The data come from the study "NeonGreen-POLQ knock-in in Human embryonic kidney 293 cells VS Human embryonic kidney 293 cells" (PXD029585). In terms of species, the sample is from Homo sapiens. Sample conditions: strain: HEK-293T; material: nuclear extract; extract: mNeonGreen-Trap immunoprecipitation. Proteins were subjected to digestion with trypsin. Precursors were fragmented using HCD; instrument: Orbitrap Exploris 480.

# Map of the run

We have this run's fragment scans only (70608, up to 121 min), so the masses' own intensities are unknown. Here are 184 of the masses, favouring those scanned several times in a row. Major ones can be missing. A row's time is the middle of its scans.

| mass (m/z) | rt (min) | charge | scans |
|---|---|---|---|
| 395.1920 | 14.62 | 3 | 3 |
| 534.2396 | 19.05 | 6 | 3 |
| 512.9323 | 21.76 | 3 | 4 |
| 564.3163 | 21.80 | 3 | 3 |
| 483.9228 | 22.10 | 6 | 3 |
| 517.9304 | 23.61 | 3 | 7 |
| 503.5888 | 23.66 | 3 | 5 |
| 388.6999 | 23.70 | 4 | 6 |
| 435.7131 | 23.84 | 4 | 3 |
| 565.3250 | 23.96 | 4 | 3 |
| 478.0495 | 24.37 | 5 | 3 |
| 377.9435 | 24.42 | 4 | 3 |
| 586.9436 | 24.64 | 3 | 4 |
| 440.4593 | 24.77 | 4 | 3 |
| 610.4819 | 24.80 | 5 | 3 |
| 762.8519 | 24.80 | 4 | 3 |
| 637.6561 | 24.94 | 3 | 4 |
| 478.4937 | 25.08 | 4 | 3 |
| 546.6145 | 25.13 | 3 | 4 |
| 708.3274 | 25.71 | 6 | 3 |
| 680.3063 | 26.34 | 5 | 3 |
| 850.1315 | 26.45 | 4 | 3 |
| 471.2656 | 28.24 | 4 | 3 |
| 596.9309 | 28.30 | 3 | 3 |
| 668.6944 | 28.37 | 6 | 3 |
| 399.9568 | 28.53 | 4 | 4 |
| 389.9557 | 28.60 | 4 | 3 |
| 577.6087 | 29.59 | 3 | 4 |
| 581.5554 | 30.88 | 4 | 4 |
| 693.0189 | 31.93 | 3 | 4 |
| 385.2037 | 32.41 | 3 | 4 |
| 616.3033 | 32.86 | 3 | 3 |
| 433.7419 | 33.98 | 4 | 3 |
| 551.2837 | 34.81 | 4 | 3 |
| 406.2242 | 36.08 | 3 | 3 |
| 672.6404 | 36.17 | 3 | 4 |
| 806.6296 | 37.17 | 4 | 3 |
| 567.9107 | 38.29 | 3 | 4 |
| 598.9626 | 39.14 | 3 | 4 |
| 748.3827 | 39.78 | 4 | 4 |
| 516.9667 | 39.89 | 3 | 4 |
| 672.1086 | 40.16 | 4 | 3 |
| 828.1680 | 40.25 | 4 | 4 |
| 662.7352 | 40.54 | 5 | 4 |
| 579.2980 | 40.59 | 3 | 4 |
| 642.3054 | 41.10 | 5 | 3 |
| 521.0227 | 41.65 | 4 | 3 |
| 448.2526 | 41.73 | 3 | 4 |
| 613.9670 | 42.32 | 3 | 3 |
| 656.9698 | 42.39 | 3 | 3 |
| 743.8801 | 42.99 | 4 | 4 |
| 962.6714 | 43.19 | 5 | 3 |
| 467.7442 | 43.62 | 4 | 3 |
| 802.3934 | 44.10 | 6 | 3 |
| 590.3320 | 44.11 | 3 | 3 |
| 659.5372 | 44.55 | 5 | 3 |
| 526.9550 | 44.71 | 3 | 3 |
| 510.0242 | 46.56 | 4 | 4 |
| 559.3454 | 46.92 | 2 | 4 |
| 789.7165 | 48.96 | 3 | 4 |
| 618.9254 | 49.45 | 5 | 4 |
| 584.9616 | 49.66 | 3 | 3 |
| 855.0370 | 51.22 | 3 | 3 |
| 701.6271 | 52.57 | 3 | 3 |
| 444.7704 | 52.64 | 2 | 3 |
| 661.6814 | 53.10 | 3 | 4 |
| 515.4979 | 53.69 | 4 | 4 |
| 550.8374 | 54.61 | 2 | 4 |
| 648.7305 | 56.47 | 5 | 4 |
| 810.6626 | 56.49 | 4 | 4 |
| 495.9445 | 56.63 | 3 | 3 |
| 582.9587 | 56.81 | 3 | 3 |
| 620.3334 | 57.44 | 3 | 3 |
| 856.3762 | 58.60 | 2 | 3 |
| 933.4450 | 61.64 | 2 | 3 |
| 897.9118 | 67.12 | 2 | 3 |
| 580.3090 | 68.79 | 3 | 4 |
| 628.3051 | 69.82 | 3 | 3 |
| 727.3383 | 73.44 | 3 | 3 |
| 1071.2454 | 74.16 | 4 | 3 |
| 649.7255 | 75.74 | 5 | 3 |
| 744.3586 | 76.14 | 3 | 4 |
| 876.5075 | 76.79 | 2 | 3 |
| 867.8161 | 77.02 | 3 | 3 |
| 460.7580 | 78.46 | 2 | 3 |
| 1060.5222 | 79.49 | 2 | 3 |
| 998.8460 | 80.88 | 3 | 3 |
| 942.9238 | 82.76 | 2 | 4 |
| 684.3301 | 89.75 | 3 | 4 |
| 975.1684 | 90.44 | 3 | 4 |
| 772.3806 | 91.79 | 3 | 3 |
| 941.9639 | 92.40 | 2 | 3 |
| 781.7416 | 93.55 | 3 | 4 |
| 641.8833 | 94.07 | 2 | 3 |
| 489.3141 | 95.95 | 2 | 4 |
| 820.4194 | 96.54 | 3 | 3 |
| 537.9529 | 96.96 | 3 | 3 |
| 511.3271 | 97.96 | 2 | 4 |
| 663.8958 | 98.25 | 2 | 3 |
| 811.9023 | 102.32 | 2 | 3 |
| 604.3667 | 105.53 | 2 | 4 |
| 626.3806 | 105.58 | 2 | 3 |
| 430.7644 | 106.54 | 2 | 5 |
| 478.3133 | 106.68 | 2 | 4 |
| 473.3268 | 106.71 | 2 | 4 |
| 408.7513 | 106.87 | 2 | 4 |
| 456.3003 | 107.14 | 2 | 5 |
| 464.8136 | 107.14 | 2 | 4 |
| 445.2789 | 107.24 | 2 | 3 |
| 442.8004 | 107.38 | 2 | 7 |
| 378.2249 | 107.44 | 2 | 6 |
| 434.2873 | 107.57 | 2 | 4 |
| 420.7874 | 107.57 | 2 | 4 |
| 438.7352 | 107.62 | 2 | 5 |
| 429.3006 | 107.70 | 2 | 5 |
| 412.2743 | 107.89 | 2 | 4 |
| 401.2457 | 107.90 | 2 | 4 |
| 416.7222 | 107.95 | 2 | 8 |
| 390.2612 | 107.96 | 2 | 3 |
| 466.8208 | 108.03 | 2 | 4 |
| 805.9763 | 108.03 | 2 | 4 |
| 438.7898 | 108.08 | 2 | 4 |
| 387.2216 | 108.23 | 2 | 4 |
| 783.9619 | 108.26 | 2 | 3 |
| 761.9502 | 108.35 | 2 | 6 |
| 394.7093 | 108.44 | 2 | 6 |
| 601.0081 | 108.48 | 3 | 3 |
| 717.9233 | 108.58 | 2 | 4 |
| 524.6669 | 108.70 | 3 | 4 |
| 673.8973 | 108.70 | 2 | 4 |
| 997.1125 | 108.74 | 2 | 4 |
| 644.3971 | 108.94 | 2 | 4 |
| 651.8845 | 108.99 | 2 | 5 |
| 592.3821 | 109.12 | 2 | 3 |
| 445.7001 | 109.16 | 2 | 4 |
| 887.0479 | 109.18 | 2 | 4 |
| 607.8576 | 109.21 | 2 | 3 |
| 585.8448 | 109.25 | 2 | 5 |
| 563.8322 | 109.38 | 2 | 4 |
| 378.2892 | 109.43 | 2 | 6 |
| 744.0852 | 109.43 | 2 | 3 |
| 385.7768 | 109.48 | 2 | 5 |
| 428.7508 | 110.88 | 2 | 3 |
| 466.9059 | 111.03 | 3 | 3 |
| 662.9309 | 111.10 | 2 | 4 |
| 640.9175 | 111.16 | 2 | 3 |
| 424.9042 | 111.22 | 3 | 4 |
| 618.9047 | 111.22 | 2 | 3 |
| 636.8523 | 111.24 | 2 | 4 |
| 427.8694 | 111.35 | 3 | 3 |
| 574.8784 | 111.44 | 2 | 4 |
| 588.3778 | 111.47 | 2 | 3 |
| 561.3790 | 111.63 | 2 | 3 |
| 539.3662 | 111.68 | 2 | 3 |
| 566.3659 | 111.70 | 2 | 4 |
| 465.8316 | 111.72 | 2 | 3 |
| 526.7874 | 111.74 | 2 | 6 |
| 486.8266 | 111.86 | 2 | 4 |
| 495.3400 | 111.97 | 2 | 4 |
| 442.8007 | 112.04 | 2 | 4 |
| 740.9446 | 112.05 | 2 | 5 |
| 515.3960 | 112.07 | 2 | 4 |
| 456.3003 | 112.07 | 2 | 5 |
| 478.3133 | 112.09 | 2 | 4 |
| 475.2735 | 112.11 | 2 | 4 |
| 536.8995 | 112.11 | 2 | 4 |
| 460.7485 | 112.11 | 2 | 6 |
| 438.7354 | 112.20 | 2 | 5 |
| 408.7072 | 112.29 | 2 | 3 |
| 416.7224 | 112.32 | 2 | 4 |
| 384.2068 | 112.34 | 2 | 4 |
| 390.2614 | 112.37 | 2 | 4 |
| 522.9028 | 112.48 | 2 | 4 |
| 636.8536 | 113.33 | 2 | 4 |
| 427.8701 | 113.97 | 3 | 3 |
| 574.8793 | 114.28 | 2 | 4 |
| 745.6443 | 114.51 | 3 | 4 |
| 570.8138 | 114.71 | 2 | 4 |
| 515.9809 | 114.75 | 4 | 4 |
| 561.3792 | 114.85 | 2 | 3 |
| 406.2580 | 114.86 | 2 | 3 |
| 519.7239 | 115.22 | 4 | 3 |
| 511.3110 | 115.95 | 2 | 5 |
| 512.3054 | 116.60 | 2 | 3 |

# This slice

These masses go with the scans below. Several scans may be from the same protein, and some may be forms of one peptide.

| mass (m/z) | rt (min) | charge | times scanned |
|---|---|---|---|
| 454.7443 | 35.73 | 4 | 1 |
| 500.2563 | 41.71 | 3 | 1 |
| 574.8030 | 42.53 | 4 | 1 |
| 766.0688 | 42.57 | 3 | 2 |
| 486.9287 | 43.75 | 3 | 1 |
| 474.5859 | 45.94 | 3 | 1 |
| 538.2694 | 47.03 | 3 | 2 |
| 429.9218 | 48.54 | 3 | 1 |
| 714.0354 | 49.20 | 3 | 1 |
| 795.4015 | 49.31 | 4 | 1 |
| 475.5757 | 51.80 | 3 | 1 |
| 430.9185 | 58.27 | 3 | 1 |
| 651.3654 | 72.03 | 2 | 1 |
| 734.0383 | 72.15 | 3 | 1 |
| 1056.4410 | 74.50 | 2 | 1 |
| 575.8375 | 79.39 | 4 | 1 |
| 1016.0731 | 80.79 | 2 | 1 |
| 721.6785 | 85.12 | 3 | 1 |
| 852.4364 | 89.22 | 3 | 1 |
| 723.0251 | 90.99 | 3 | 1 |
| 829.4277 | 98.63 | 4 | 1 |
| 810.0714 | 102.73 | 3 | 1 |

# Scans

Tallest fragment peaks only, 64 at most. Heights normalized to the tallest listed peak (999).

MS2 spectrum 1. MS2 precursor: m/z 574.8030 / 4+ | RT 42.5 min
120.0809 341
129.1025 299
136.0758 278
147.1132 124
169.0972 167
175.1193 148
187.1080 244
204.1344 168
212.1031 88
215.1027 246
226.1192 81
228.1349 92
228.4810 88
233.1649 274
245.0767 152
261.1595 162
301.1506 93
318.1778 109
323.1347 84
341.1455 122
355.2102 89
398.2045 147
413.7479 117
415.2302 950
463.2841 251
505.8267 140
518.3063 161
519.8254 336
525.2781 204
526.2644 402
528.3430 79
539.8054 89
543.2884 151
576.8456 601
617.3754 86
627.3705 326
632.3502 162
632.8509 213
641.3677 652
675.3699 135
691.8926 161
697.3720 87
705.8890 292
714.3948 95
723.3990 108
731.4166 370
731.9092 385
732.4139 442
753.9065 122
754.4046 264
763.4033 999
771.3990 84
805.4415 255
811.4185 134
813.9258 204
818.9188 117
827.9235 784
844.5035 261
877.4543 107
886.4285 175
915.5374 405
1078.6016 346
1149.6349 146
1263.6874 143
Best candidate: RLLGTREVLNEEDEVQPNGK 99%
Identified fragments: 147.11 (y1) | 204.13 (y2) | 318.18 (y3) | 415.23 (y4) | 543.29 (y5) | 771.40 (y7) | 886.43 (y8) | 413.75 (b7++) | 463.28 (b8++) | 519.83 (b9++) | 576.85 (b10++) | 641.37 (b11++) | 705.89 (b12++) | 763.40 (b13++) | 827.92 (b14++) | 877.45 (b15++) | 129.10 (y1-H2O) | 187.11 (y2-NH3) | 301.15 (y3-NH3) | 398.20 (y4-NH3) | 526.26 (y5-NH3) | 632.85 (b11-NH3++) | 697.37 (b12-NH3++) | 754.40 (b13-H2O++) | 818.92 (b14-H2O++) | 212.10 (int PN) | 226.12 (int QP) | 228.13 (int LN) | 245.08 (int ED)
Probable second peptide in the scan: VDGSVNAYAINVSQKR, 3+, precursor 574.30. Ions: 175.12 (y1) | 215.10 (b2) | 518.31 (y4) | 617.38 (y5) | 731.42 (y6) | 844.50 (y7) | 915.54 (y8) | 1078.60 (y9) | 1149.63 (y10) | 1263.69 (y11)

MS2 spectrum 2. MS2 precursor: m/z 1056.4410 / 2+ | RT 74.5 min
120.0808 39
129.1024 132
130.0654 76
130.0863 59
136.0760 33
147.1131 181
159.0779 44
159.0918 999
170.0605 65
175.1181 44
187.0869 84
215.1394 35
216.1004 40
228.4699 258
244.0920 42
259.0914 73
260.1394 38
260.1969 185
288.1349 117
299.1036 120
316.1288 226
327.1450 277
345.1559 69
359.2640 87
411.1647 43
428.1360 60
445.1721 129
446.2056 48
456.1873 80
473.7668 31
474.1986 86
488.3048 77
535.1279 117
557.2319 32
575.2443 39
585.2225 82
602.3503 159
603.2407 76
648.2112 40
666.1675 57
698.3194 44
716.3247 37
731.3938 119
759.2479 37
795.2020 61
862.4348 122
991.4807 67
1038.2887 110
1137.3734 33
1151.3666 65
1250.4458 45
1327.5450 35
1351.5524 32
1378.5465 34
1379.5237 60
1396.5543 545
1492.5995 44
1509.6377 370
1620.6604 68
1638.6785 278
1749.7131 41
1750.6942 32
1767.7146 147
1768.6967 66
Best candidate: GTWEELCNS[Dehydrated]CEM[Oxidation]ENEVLK 45% / GTWEELCNSCE[Dehydrated]M[Oxidation]ENEVLK 40%
The fragments leave the site open.
Identified fragments under the best match: 147.11 (y1) | 260.20 (y2) | 359.26 (y3) | 488.30 (y4) | 602.35 (y5) | 731.39 (y6) | 1396.55 (y12) | 1509.64 (y13) | 1638.68 (y14) | 1767.71 (y15) | 159.08 (b2) | 345.16 (b3) | 474.20 (b4) | 603.24 (b5) | 716.32 (b6) | 129.10 (y1-H2O) | 130.09 (y1-NH3) | 1378.55 (y12-H2O) | 1379.52 (y12-NH3) | 1492.60 (y13-NH3) | 1620.66 (y14-H2O) | 1749.71 (y15-H2O) | 1750.69 (y15-NH3) | 327.15 (b3-H2O) | 456.19 (b4-H2O) | 698.32 (b6-H2O) | 446.21 (a4) | 575.24 (a5) | 244.09 (int EN) | 259.09 (int EE) | 260.14 (int TW-CO) | 288.13 (int TW) | 316.13 (int WE) | 445.17 (int WEE) | 159.09 (W immonium)

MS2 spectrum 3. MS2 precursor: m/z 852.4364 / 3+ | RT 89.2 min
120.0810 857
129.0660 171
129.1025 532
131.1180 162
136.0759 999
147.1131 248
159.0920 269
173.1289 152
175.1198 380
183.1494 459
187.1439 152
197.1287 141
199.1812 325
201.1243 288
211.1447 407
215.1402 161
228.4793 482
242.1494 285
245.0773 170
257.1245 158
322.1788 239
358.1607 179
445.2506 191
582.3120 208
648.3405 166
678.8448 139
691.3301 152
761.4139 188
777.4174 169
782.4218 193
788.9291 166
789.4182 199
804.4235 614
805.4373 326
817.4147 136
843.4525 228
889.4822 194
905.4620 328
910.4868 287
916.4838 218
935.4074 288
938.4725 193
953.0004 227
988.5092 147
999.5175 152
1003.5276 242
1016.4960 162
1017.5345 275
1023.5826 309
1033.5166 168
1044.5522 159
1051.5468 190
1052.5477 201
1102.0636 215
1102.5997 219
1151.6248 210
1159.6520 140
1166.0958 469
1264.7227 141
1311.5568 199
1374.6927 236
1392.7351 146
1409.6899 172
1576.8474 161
Best candidate: KNYELIQYLDEIQTLTEANEK 99%
Identified fragments: 147.11 (y1) | 691.33 (y6) | 804.42 (y7) | 905.46 (y8) | 1033.52 (y9) | 648.34 (b5) | 761.41 (b6) | 889.48 (b7) | 445.25 (b7++) | 1052.55 (b8) | 1409.69 (b11) | 129.10 (y1-H2O) | 1016.50 (y9-NH3) | 817.41 (b13-NH3++) | 358.16 (int LDE) | 136.08 (Y immonium)

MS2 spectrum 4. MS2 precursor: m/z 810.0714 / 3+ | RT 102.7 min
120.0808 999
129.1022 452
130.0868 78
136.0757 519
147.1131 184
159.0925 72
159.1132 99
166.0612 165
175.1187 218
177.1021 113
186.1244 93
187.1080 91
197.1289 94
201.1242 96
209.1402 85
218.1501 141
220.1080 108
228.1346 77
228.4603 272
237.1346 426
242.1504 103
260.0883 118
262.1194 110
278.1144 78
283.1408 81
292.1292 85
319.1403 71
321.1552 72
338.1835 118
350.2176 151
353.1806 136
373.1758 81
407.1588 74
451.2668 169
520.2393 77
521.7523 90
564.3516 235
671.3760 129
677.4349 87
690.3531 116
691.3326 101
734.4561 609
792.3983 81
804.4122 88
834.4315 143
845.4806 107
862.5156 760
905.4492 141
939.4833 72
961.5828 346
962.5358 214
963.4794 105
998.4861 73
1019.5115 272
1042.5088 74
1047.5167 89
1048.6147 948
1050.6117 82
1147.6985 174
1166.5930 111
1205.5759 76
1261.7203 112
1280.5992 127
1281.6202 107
Best candidate: NYELIQYLDEIQTLTEANEK as its M+1 isotope 85%
Identified fragments: 147.11 (y1) | 691.33 (y6) | 804.41 (y7) | 905.45 (y8) | 278.11 (b2) | 407.16 (b3) | 520.24 (b4) | 1281.62 (b10) | 129.10 (y1-H2O) | 130.09 (y1-NH3) | 373.18 (y3-NH3) | 1019.51 (b8-H2O) | 136.08 (Y immonium)

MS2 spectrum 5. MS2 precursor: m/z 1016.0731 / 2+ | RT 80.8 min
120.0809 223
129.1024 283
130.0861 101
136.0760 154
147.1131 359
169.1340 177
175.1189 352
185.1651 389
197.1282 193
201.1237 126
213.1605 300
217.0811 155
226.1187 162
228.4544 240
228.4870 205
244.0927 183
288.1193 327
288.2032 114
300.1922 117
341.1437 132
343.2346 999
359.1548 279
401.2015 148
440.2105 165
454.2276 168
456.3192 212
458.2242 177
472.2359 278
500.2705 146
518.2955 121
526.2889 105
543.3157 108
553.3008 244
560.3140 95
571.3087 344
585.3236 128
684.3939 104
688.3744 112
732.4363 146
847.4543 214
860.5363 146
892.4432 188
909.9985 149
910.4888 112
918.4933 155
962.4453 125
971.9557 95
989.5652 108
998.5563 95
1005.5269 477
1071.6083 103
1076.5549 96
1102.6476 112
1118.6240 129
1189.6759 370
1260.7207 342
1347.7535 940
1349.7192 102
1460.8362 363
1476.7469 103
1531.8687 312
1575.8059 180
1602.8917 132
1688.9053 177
Best candidate: VLSEAAISASLEKFEIPVK 99%
Identified fragments: 147.11 (y1) | 343.23 (y3) | 456.32 (y4) | 732.44 (y6) | 860.54 (y7) | 989.57 (y8) | 1102.65 (y9) | 1189.68 (y10) | 1260.72 (y11) | 1347.75 (y12) | 1460.84 (y13) | 1531.87 (y14) | 1602.89 (y15) | 910.00 (y17++) | 213.16 (b2) | 300.19 (b3) | 500.27 (b5) | 571.31 (b6) | 684.39 (b7) | 1688.91 (b16) | 129.10 (y1-H2O) | 130.09 (y1-NH3) | 543.32 (y9-NH3++) | 553.30 (b6-H2O) | 185.17 (a2) | 169.13 (int PV-CO) | 197.13 (int PV) | 201.12 (int LS) | 217.08 (int SE) | 288.12 (int SEA) | 359.15 (int SEAA) | 401.20 (int LSEA) | 518.30 (int LEKF) | 120.08 (F immonium)

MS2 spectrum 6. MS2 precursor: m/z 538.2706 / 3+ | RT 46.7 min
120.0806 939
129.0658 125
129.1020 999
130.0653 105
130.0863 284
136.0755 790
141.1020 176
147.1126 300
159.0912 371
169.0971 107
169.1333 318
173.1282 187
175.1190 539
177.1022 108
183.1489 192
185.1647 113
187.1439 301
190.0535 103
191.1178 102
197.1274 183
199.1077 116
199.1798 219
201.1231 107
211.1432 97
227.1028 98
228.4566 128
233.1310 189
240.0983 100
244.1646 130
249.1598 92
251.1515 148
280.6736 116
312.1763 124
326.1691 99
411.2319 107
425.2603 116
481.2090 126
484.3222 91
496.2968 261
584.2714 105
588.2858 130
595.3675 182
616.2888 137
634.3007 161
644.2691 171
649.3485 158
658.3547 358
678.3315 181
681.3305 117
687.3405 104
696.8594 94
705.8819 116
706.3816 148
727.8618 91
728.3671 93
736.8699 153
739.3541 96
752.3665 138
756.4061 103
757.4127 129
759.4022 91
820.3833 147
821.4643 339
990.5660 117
Best candidate: LHTIEQAWEQETK 90%
Identified fragments: 147.11 (y1) | 634.30 (y5) | 820.38 (y6) | 251.15 (b2) | 129.10 (y1-H2O) | 130.09 (y1-NH3) | 616.29 (y5-H2O) | 159.09 (W immonium)

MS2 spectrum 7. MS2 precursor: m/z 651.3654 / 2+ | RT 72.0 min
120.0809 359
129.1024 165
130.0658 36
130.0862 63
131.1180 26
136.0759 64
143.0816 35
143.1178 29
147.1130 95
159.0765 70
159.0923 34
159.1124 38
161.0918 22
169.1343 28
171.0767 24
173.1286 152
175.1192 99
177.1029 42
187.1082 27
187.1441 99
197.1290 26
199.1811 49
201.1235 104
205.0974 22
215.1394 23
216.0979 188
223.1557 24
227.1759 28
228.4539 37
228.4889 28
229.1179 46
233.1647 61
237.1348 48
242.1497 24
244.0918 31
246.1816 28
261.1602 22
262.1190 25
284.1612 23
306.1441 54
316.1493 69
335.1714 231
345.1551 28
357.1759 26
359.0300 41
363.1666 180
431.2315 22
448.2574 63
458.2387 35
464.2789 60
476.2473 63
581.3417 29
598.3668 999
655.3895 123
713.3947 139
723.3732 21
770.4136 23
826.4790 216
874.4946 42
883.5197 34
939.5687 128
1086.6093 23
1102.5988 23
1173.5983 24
Best candidate: unassigned

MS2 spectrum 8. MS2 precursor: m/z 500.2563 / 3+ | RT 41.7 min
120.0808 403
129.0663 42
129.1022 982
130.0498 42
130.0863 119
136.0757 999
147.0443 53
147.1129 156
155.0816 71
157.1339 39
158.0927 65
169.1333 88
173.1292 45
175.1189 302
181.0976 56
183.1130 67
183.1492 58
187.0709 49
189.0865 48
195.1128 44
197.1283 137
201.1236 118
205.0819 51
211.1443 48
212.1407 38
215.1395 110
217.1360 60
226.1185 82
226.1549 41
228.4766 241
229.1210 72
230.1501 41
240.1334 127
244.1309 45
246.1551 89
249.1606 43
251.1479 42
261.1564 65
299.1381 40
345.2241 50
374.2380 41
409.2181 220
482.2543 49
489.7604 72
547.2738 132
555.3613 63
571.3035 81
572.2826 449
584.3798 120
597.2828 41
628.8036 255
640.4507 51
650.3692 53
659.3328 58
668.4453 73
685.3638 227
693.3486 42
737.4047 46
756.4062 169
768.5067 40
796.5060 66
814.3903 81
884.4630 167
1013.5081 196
Best candidate: LDEKEQALYYAR 99%
Identified fragments: 175.12 (y1) | 246.16 (y2) | 409.22 (y3) | 572.28 (y4) | 685.36 (y5) | 756.41 (y6) | 884.46 (y7) | 1013.51 (y8) | 571.30 (y9++) | 693.35 (y11++) | 229.12 (b2) | 814.39 (b7) | 158.09 (y1-NH3) | 597.28 (b5-H2O) | 201.12 (a2) | 136.08 (Y immonium)

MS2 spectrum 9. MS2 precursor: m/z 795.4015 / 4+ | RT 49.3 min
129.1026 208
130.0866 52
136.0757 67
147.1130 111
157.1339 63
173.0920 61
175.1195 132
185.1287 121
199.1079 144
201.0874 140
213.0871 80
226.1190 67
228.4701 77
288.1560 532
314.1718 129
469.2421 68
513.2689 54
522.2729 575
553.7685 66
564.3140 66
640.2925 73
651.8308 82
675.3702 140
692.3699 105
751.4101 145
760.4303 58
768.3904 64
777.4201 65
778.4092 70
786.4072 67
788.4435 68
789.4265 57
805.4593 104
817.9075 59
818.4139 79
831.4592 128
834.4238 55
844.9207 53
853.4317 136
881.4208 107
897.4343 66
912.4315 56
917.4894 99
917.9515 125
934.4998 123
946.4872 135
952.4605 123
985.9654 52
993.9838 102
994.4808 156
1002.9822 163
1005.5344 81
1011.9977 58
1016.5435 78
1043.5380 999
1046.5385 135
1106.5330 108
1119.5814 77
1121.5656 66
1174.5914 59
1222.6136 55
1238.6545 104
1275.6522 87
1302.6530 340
Best candidate: AELIHQIEANKDQSGAESTIPDADQLKEK 99%
Identified fragments: 147.11 (y1) | 831.46 (y7) | 946.49 (y8) | 1043.54 (y9) | 522.27 (y9++) | 844.92 (y16++) | 201.09 (b2) | 314.17 (b3) | 564.31 (b5) | 692.37 (b6) | 805.46 (b7) | 934.50 (b8) | 1005.53 (b9) | 1119.58 (b10) | 817.91 (b15++) | 853.43 (b16++) | 917.95 (b17++) | 1012.00 (b19++) | 129.10 (y1-H2O) | 130.09 (y1-NH3) | 513.27 (y9-H2O++) | 952.46 (b18-H2O++) | 1002.98 (b19-H2O++) | 173.09 (a2) | 213.09 (int PD) | 640.29 (int PDADQL) | 818.41 (b15++ iso1)
Probable second peptide in the scan: LAETQEEISAEVAAK, 2+, precursor 794.91. Ions: 185.13 (b2) | 675.37 (y7) | 917.49 (y9) | 1046.54 (y10) | 1174.59 (y11) | 1275.65 (y12)

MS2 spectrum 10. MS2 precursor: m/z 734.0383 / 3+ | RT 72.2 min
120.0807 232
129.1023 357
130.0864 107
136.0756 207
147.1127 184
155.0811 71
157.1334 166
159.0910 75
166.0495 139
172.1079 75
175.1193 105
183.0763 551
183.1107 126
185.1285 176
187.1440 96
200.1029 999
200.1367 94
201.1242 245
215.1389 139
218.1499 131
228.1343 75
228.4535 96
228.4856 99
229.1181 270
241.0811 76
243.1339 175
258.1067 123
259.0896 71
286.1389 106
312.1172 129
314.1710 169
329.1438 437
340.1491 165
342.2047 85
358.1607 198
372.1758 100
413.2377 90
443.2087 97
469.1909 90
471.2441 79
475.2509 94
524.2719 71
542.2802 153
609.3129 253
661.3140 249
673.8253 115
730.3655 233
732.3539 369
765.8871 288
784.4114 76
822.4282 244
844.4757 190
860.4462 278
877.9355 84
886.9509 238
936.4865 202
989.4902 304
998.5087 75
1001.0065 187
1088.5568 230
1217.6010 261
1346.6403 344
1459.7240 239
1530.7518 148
Best candidate: AQEVELALEEVEKAGEEQAK 99%
Identified fragments: 147.11 (y1) | 218.15 (y2) | 475.25 (y4) | 661.31 (y6) | 732.35 (y7) | 860.45 (y8) | 989.49 (y9) | 1088.56 (y10) | 1217.60 (y11) | 1346.64 (y12) | 673.83 (y12++) | 1459.72 (y13) | 730.37 (y13++) | 1530.75 (y14) | 765.89 (y14++) | 822.43 (y15++) | 886.95 (y16++) | 936.49 (y17++) | 1001.01 (y18++) | 200.10 (b2) | 329.14 (b3) | 129.10 (y1-H2O) | 130.09 (y1-NH3) | 201.12 (y2-NH3) | 877.94 (y16-H2O++) | 183.08 (b2-NH3) | 312.12 (b3-NH3) | 172.11 (a2) | 157.13 (int LA-CO) | 185.13 (int LA) | 215.14 (int EL-CO) | 229.12 (int EV) | 243.13 (int EL) | 258.11 (int QE) | 314.17 (int ELA) | 340.15 (int EVE-H2O) | 342.20 (int VEL) | 358.16 (int EVE) | 372.18 (int LEE) | 413.24 (int VELA) | 471.24 (int EVEL)

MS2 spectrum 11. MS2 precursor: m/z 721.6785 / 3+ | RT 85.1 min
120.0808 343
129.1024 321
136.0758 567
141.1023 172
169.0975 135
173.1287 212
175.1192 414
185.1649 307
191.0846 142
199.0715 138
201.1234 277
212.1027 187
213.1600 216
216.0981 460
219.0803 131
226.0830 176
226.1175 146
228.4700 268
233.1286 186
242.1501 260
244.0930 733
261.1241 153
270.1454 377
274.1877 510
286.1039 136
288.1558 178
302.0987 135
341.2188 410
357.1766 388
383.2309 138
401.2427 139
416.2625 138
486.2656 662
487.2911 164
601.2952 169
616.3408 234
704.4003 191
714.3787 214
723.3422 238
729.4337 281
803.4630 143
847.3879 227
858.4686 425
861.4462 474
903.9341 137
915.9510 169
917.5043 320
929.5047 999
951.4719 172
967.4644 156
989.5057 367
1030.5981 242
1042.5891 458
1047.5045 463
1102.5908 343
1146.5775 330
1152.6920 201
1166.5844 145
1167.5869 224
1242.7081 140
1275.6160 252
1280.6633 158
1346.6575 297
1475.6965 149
Best candidate: NELLS[Dehydrated]M[Oxidation]EAEVCEKIGCLQR 10% / NELLSM[Oxidation]E[Dehydrated]AEVCEKIGCLQR 10% / NELLSM[Oxidation]EAE[Dehydrated]VCEKIGCLQR 10% / NELLSM[Oxidation]EAEVCE[Dehydrated]KIGCLQR 10%
The fragments leave the site open.
Identified fragments under the best match: 175.12 (y1) | 416.26 (y3) | 847.39 (y15++) | 903.93 (y16++) | 244.09 (b2) | 357.18 (b3) | 951.47 (y17-H2O++) | 226.08 (b2-H2O) | 216.10 (a2)

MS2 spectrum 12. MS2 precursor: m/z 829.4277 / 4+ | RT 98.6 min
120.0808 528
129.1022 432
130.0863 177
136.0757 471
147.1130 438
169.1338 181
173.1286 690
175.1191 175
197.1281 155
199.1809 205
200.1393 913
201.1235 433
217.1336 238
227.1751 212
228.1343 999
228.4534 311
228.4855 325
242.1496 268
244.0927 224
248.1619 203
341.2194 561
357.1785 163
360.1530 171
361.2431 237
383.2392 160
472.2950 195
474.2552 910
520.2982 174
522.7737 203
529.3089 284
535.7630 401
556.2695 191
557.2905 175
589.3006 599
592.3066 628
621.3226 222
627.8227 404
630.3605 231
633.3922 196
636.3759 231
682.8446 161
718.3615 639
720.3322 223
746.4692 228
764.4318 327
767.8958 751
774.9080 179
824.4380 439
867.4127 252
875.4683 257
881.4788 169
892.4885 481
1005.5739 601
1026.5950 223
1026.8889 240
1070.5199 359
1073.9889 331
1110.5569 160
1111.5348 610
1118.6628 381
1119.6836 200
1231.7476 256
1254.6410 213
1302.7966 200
Best candidate: NHELSGLNKEELAVLLLQSDPFFMPEICK 90%
Identified fragments: 147.11 (y1) | 589.30 (y5) | 867.41 (y7) | 1111.53 (y9) | 556.27 (y9++) | 682.84 (b12++) | 718.36 (b13++) | 767.90 (b14++) | 824.44 (b15++) | 129.10 (y1-H2O) | 130.09 (y1-NH3) | 360.15 (int DPF) | 120.08 (F immonium)

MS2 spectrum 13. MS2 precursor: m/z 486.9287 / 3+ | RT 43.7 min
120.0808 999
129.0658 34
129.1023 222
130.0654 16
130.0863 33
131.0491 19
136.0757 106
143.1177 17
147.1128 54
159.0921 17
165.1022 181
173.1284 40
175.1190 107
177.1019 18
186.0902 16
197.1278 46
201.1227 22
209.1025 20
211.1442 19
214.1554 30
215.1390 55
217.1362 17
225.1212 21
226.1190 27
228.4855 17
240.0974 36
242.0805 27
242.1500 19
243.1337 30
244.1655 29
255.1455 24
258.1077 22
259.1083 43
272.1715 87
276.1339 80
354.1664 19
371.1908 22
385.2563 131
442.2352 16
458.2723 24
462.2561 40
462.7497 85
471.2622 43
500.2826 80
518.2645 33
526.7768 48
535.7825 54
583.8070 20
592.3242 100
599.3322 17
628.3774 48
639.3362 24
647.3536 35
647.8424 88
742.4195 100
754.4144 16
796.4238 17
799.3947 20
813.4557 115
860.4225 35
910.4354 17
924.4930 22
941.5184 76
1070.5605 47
Best candidate: FQLEQANKDLPR 99%
Identified fragments: 175.12 (y1) | 272.17 (y2) | 385.26 (y3) | 500.28 (y4) | 628.38 (y5) | 742.42 (y6) | 813.46 (y7) | 941.52 (y8) | 471.26 (y8++) | 1070.56 (y9) | 535.78 (y9++) | 592.32 (y10++) | 276.13 (b2) | 518.26 (b4) | 255.15 (y2-NH3) | 796.42 (y7-NH3) | 924.49 (y8-NH3) | 462.26 (y8-H2O++) | 462.75 (y8-NH3++) | 526.78 (y9-H2O++) | 583.81 (y10-NH3++) | 647.35 (y11-H2O++) | 647.84 (y11-NH3++) | 259.11 (b2-NH3) | 211.14 (int LP) | 214.16 (int QL-CO) | 215.14 (int LE-CO) | 225.12 (int LE-H2O) | 240.10 (int EQ-H2O) | 242.15 (int QL) | 243.13 (int LE) | 258.11 (int EQ) | 371.19 (int QLE) | 120.08 (F immonium)

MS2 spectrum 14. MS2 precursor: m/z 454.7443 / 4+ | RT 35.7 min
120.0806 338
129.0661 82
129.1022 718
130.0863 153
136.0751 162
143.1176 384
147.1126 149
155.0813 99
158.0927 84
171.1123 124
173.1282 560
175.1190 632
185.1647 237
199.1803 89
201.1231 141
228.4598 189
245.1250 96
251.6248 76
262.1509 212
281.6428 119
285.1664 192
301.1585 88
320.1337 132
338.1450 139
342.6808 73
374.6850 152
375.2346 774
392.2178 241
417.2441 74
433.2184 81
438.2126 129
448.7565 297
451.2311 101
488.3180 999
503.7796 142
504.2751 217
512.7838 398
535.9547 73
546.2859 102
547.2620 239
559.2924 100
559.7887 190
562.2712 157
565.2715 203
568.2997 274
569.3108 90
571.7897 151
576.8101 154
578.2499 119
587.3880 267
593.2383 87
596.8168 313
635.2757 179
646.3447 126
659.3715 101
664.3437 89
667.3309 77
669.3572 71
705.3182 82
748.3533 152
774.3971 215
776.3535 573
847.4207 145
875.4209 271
Best candidate: EAHLNVQQIVDRHTR 99%
Identified fragments: 175.12 (y1) | 285.17 (y4++) | 342.68 (y5++) | 392.22 (y6++) | 448.76 (y7++) | 512.78 (y8++) | 576.81 (y9++) | 338.15 (b3) | 451.23 (b4) | 565.27 (b5) | 664.34 (b6) | 158.09 (y1-NH3) | 667.33 (y5-NH3) | 503.78 (y8-H2O++) | 504.28 (y8-NH3++) | 568.30 (y9-NH3++) | 320.13 (b3-H2O) | 433.22 (b4-H2O) | 547.26 (b5-H2O) | 774.40 (b7-H2O)

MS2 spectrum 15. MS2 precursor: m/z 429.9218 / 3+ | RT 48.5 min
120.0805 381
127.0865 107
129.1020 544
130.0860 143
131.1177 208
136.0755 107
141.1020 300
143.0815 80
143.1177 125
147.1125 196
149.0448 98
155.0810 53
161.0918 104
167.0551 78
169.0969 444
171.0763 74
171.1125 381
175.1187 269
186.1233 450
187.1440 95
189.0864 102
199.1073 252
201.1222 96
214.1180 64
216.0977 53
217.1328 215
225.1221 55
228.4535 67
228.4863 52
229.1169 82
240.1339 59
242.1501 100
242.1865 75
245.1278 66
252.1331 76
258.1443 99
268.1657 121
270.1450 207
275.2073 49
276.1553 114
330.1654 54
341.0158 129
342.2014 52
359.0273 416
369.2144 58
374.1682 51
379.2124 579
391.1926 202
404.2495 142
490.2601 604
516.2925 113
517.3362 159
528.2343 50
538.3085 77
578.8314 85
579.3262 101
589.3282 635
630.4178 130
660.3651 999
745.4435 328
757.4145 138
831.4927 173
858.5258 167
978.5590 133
Best candidate: IQSTLDILKEK 99%
Identified fragments: 147.11 (y1) | 276.16 (y2) | 404.25 (y3) | 517.34 (y4) | 630.42 (y5) | 745.44 (y6) | 858.53 (y7) | 242.15 (b2) | 129.10 (y1-H2O) | 130.09 (y1-NH3) | 258.14 (y2-H2O) | 578.83 (y10-H2O++) | 579.33 (y10-NH3++) | 225.12 (b2-NH3)

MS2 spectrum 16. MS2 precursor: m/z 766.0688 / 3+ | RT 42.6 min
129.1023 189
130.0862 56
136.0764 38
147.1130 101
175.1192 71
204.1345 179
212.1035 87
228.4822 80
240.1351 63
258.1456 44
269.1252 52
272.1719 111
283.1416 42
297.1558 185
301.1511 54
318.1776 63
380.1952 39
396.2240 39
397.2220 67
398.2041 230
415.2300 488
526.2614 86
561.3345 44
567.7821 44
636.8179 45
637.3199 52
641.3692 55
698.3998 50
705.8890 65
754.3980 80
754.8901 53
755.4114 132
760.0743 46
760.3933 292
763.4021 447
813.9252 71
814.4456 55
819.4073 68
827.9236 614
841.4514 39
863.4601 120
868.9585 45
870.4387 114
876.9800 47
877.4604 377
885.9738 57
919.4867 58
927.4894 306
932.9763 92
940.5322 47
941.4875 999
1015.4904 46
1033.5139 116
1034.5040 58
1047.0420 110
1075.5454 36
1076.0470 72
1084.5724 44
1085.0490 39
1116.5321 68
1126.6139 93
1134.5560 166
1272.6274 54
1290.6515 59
The same neutral mass as scan 1, in a different charge state and at about the same time. The peaks in common include scan 1's b12++, b13++, b14++, b15++, y1, y2, y3 and y4.
Best candidate: RLLGTREVLNEEDEVQPNGK 90%
Identified fragments: 147.11 (y1) | 204.13 (y2) | 318.18 (y3) | 415.23 (y4) | 641.37 (b11++) | 705.89 (b12++) | 763.40 (b13++) | 827.92 (b14++) | 877.46 (b15++) | 941.49 (b16++) | 1047.04 (b18++) | 1075.55 (b19++) | 129.10 (y1-H2O) | 130.09 (y1-NH3) | 301.15 (y3-NH3) | 397.22 (y4-H2O) | 398.20 (y4-NH3) | 526.26 (y5-NH3) | 754.40 (b13-H2O++) | 754.89 (b13-NH3++) | 819.41 (b14-NH3++) | 932.98 (b16-NH3++) | 760.39 (precursor-NH3+++) | 212.10 (int PN) | 269.13 (int PNG) | 1076.05 (b19++ iso1)

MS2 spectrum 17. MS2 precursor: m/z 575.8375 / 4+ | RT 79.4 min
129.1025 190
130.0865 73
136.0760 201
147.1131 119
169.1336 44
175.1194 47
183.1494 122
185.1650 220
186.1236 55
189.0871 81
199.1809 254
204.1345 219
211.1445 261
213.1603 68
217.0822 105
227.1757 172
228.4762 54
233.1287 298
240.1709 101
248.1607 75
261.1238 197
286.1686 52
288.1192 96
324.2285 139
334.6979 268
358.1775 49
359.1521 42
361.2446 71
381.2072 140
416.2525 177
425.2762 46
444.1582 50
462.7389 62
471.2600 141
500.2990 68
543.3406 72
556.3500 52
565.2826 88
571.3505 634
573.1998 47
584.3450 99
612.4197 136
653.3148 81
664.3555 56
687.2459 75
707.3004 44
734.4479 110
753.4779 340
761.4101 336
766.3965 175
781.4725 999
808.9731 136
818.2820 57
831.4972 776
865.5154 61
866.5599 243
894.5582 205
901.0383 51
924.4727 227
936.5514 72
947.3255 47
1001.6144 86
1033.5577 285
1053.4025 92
Against scan 5, the neutral mass is about 269.19 Da heavier. Shared peaks include that scan's b2. Shifted by that mass: that scan's y3 to 612.42 (y5 here), y6 to 1001.61 (y8 here).
Best candidate: VLSEAAISASLEKFEIPVKIR 90%
Identified fragments: 175.12 (y1) | 612.42 (y5) | 1001.61 (y8) | 808.97 (y14++) | 865.52 (y15++) | 901.04 (y16++) | 936.55 (y17++) | 213.16 (b2) | 556.35 (y9-H2O++) | 185.17 (a2)

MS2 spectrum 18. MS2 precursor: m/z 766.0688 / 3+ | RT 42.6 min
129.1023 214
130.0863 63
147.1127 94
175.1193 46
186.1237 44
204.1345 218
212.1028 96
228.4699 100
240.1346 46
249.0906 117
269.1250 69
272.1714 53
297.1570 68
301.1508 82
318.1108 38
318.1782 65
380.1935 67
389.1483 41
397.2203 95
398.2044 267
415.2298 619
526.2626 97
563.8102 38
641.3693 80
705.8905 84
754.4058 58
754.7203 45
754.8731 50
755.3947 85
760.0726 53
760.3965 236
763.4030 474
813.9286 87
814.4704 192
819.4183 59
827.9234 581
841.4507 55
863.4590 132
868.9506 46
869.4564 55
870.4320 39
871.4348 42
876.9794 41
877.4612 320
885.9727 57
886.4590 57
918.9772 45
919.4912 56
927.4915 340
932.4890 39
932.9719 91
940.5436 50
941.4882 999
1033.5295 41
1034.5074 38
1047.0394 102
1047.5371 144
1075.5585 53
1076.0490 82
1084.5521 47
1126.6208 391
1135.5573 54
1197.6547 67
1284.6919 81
The same precursor as scan 16 and at about the same time. Shared peaks include scan 16's b15++, b16++, b18++, b19++, y1, y2, y3 and y4.
Best candidate: RLLGTREVLNEEDEVQPNGK 90%
Identified fragments: 147.11 (y1) | 204.13 (y2) | 318.18 (y3) | 415.23 (y4) | 641.37 (b11++) | 705.89 (b12++) | 763.40 (b13++) | 827.92 (b14++) | 877.46 (b15++) | 941.49 (b16++) | 1047.04 (b18++) | 1075.56 (b19++) | 129.10 (y1-H2O) | 130.09 (y1-NH3) | 186.12 (y2-H2O) | 301.15 (y3-NH3) | 397.22 (y4-H2O) | 398.20 (y4-NH3) | 526.26 (y5-NH3) | 754.41 (b13-H2O++) | 819.42 (b14-NH3++) | 868.95 (b15-NH3++) | 932.49 (b16-H2O++) | 932.97 (b16-NH3++) | 760.07 (precursor-H2O+++) | 760.40 (precursor-NH3+++) | 212.10 (int PN) | 269.13 (int PNG) | 869.46 (b15-NH3++ iso1) | 1047.54 (b18++ iso1)

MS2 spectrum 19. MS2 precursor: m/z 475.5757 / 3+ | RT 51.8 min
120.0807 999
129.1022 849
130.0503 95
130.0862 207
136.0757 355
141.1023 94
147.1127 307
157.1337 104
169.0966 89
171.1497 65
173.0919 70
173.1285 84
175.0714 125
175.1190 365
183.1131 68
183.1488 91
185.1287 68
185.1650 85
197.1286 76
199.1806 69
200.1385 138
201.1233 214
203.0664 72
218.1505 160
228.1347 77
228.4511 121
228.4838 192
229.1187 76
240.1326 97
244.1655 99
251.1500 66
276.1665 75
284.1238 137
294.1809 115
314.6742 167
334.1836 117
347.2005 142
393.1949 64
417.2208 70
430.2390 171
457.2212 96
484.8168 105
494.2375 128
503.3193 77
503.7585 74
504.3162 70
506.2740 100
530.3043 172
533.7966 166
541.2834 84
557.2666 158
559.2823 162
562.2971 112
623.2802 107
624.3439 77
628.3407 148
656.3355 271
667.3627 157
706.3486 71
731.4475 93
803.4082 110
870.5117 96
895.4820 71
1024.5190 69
Best candidate: DSVVEDLHLQNR 99%
Identified fragments: 175.12 (y1) | 417.22 (y3) | 530.30 (y4) | 667.36 (y5) | 334.18 (y5++) | 895.48 (y7) | 1024.52 (y8) | 562.30 (y9++) | 203.07 (b2) | 503.76 (y8-H2O++) | 284.12 (b3-H2O) | 175.07 (a2)

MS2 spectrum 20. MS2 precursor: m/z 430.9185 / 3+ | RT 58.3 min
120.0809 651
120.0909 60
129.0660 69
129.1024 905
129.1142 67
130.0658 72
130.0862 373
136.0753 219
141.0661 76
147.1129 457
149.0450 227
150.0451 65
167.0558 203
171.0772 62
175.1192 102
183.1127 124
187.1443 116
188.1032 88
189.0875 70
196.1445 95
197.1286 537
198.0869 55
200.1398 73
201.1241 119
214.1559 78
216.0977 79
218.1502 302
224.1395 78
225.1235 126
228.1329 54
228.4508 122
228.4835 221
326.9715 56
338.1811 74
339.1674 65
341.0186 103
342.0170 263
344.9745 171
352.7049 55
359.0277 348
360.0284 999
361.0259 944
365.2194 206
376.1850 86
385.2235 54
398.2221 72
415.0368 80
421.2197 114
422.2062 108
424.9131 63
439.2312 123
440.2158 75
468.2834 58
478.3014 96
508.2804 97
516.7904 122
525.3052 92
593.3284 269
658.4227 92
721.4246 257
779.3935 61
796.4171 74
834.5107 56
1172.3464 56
Best candidate: QLNTLKDLFAK 99%
Identified fragments: 147.11 (y1) | 218.15 (y2) | 365.22 (y3) | 183.11 (y3++) | 478.30 (y4) | 593.33 (y5) | 721.42 (y6) | 834.51 (y7) | 468.28 (y8++) | 525.31 (y9++) | 129.10 (y1-H2O) | 130.09 (y1-NH3) | 200.14 (y2-H2O) | 201.12 (y2-NH3) | 352.70 (y6-NH3++) | 516.79 (y9-NH3++) | 224.14 (b2-H2O) | 225.12 (b2-NH3) | 338.18 (b3-H2O) | 339.17 (b3-NH3) | 439.23 (b4-H2O) | 440.22 (b4-NH3) | 796.42 (b7-NH3) | 398.22 (b7-H2O++) | 214.16 (a2) | 424.91 (precursor-H2O+++) | 376.19 (int DLF) | 120.08 (F immonium)

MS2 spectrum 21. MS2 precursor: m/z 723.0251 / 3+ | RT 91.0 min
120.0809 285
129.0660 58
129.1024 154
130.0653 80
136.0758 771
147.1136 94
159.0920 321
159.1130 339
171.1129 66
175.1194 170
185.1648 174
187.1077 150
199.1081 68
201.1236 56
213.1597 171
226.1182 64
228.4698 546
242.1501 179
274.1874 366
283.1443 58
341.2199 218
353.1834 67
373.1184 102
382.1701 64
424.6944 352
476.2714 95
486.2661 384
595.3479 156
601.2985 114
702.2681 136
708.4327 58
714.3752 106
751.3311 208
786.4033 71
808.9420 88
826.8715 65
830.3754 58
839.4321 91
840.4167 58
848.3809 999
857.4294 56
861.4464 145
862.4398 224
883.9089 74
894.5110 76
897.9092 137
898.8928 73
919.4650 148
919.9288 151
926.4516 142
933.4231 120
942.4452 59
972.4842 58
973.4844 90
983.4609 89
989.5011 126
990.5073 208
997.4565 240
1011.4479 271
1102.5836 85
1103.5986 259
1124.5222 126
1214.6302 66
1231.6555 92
Best candidate: SVNSLDGLASVLYPGCDTLDK 90%
Identified fragments: 147.11 (y1) | 476.27 (y4) | 751.33 (y7) | 848.38 (y8) | 424.69 (y8++) | 1011.45 (y9) | 1124.52 (y10) | 187.11 (b2) | 786.40 (b8) | 857.43 (b9) | 129.10 (y1-H2O) | 830.38 (y8-H2O) | 283.14 (b3-H2O) | 839.43 (b9-H2O) | 840.42 (b9-NH3) | 926.45 (b10-H2O) | 159.11 (a2) | 242.15 (int GLA) | 373.12 (int PGCD) | 136.08 (Y immonium)

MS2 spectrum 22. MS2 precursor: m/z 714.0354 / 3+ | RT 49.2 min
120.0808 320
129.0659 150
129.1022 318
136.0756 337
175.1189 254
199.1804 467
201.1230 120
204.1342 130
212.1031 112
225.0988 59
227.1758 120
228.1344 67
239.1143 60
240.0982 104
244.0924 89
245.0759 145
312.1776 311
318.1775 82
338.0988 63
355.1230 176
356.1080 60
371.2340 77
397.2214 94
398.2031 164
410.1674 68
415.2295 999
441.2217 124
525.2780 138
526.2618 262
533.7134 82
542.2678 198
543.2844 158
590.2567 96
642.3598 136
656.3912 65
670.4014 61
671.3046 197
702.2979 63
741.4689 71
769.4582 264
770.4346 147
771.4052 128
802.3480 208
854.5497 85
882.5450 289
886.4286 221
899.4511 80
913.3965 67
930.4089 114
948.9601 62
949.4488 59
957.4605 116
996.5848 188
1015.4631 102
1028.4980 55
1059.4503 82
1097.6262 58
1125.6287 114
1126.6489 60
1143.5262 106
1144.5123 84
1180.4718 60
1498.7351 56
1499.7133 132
Against scan 1, this peptide measures about 156.10 Da lighter. Recurring here: scan 1's y2, y3, y4, y5, y7 and y8.
Best candidate: LLGTREVLNEEDEVQPNGK 99%
Identified fragments: 204.13 (y2) | 318.18 (y3) | 415.23 (y4) | 543.28 (y5) | 642.36 (y6) | 771.41 (y7) | 886.43 (y8) | 1015.46 (y9) | 1144.51 (y10) | 957.46 (y17++) | 227.18 (b2) | 769.46 (b7) | 882.55 (b8) | 996.58 (b9) | 1125.63 (b10) | 1498.74 (b13) | 129.10 (y1-H2O) | 397.22 (y4-H2O) | 398.20 (y4-NH3) | 526.26 (y5-NH3) | 948.96 (y17-NH3++) | 199.18 (a2) | 854.55 (a8) | 1097.63 (a10) | 212.10 (int PN) | 228.13 (int LN) | 244.09 (int NE) | 245.08 (int ED)
Probable second peptide in the scan: QQDMISHDELMVHEETVKNDEEQMETHER, 5+, precursor 714.32. Ions: 175.12 (y1) | 441.22 (y3) | 542.27 (y4) | 802.35 (y6) | 930.41 (y7) | 1059.45 (y8)

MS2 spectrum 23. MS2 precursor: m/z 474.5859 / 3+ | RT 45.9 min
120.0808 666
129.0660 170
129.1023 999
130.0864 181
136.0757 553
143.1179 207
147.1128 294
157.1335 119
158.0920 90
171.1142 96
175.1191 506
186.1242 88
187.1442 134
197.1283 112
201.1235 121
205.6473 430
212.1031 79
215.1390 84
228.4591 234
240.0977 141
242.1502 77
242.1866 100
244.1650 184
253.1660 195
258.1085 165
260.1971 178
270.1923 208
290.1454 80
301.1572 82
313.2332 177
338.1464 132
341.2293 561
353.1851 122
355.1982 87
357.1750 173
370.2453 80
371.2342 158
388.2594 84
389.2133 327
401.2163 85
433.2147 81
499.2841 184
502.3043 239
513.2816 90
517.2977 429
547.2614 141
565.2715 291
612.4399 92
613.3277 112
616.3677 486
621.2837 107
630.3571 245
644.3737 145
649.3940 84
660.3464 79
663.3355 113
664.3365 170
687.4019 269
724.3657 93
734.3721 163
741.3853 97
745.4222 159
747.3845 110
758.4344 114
Against scan 14, the neutral mass is about 394.21 Da lighter. The peaks in common include scan 14's b3, b5, b6 and y1.
Best candidate: EAHLNVQQIVDR 99%
Identified fragments: 175.12 (y1) | 290.15 (y2) | 389.21 (y3) | 502.30 (y4) | 630.36 (y5) | 338.15 (b3) | 565.27 (b5) | 664.34 (b6) | 158.09 (y1-NH3) | 613.33 (y5-NH3) | 741.39 (y6-NH3) | 433.21 (b4-H2O) | 547.26 (b5-H2O)
Probable second peptide in the scan: LKEYEAAVEQLK, 3+, precursor 474.26. Ions: 147.11 (y1) | 242.19 (b2) | 260.20 (y2) | 517.30 (y4) | 616.37 (y5) | 663.34 (b5) | 687.40 (y6) | 734.37 (b6)

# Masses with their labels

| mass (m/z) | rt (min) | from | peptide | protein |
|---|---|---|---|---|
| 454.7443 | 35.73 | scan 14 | EAHLNVQQIVDRHTR | CEP290 |
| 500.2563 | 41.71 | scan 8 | LDEKEQALYYAR | CEP290 |
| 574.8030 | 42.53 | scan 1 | RLLGTREVLNEEDEVQPNGK | ACSL3 |
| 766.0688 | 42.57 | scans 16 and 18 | RLLGTREVLNEEDEVQPNGK | ACSL3 |
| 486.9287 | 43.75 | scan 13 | FQLEQANKDLPR | CEP290 |
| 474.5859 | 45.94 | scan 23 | EAHLNVQQIVDR | CEP290 |
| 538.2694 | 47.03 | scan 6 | LHTIEQAWEQETK | CEP290 |
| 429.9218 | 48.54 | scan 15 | IQSTLDILKEK | CEP290 |
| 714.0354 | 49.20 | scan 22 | LLGTREVLNEEDEVQPNGK | ACSL3 |
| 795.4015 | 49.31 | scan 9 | AELIHQIEANKDQSGAESTIPDADQLKEK | CEP290 |
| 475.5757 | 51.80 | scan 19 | DSVVEDLHLQNR | CEP290 |
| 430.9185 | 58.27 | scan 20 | QLNTLKDLFAK | CEP290 |
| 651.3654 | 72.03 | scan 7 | unknown | - |
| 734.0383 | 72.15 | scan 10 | AQEVELALEEVEKAGEEQAK | CEP290 |
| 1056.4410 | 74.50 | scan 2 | GTWEELCNS[Dehydrated]CEM[Oxidation]ENEVLK (site uncertain) | ACSL3 |
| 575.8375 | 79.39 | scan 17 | VLSEAAISASLEKFEIPVKIR | ACSL3 |
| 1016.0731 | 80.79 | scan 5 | VLSEAAISASLEKFEIPVK | ACSL3 |
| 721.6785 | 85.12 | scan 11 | NELLS[Dehydrated]M[Oxidation]EAEVCEKIGCLQR (only a guess) | CEP290, if the peptide is right |
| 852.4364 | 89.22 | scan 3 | KNYELIQYLDEIQTLTEANEK | CEP290 |
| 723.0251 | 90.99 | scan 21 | SVNSLDGLASVLYPGCDTLDK | ACSL3 |
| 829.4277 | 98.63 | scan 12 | NHELSGLNKEELAVLLLQSDPFFMPEICK | ZC3HAV1 |
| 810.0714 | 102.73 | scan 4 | NYELIQYLDEIQTLTEANEK as its M+1 isotope | CEP290 |

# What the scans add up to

- Scans 1, 2, 5, 16, 17, 18, 21 and 22: 6 peptides of Fatty acid CoA ligase Acsl3 (ACSL3, O95573). These scans cover residues 70-90, 103-122 and 643-681 of its 720 residues.
- Scans 3, 4, 6, 8, 9, 10, 13, 14, 15, 19, 20 and 23: 12 peptides of Centrosomal protein of 290 kDa (CEP290, O15078). These scans cover residues 63-82, 211-231, 409-419, 1021-1033, 1242-1253, 1771-1785, 1942-1952, 2012-2023, 2077-2088 and 2356-2384 of its 2479 residues. Scan 11 may belong here too.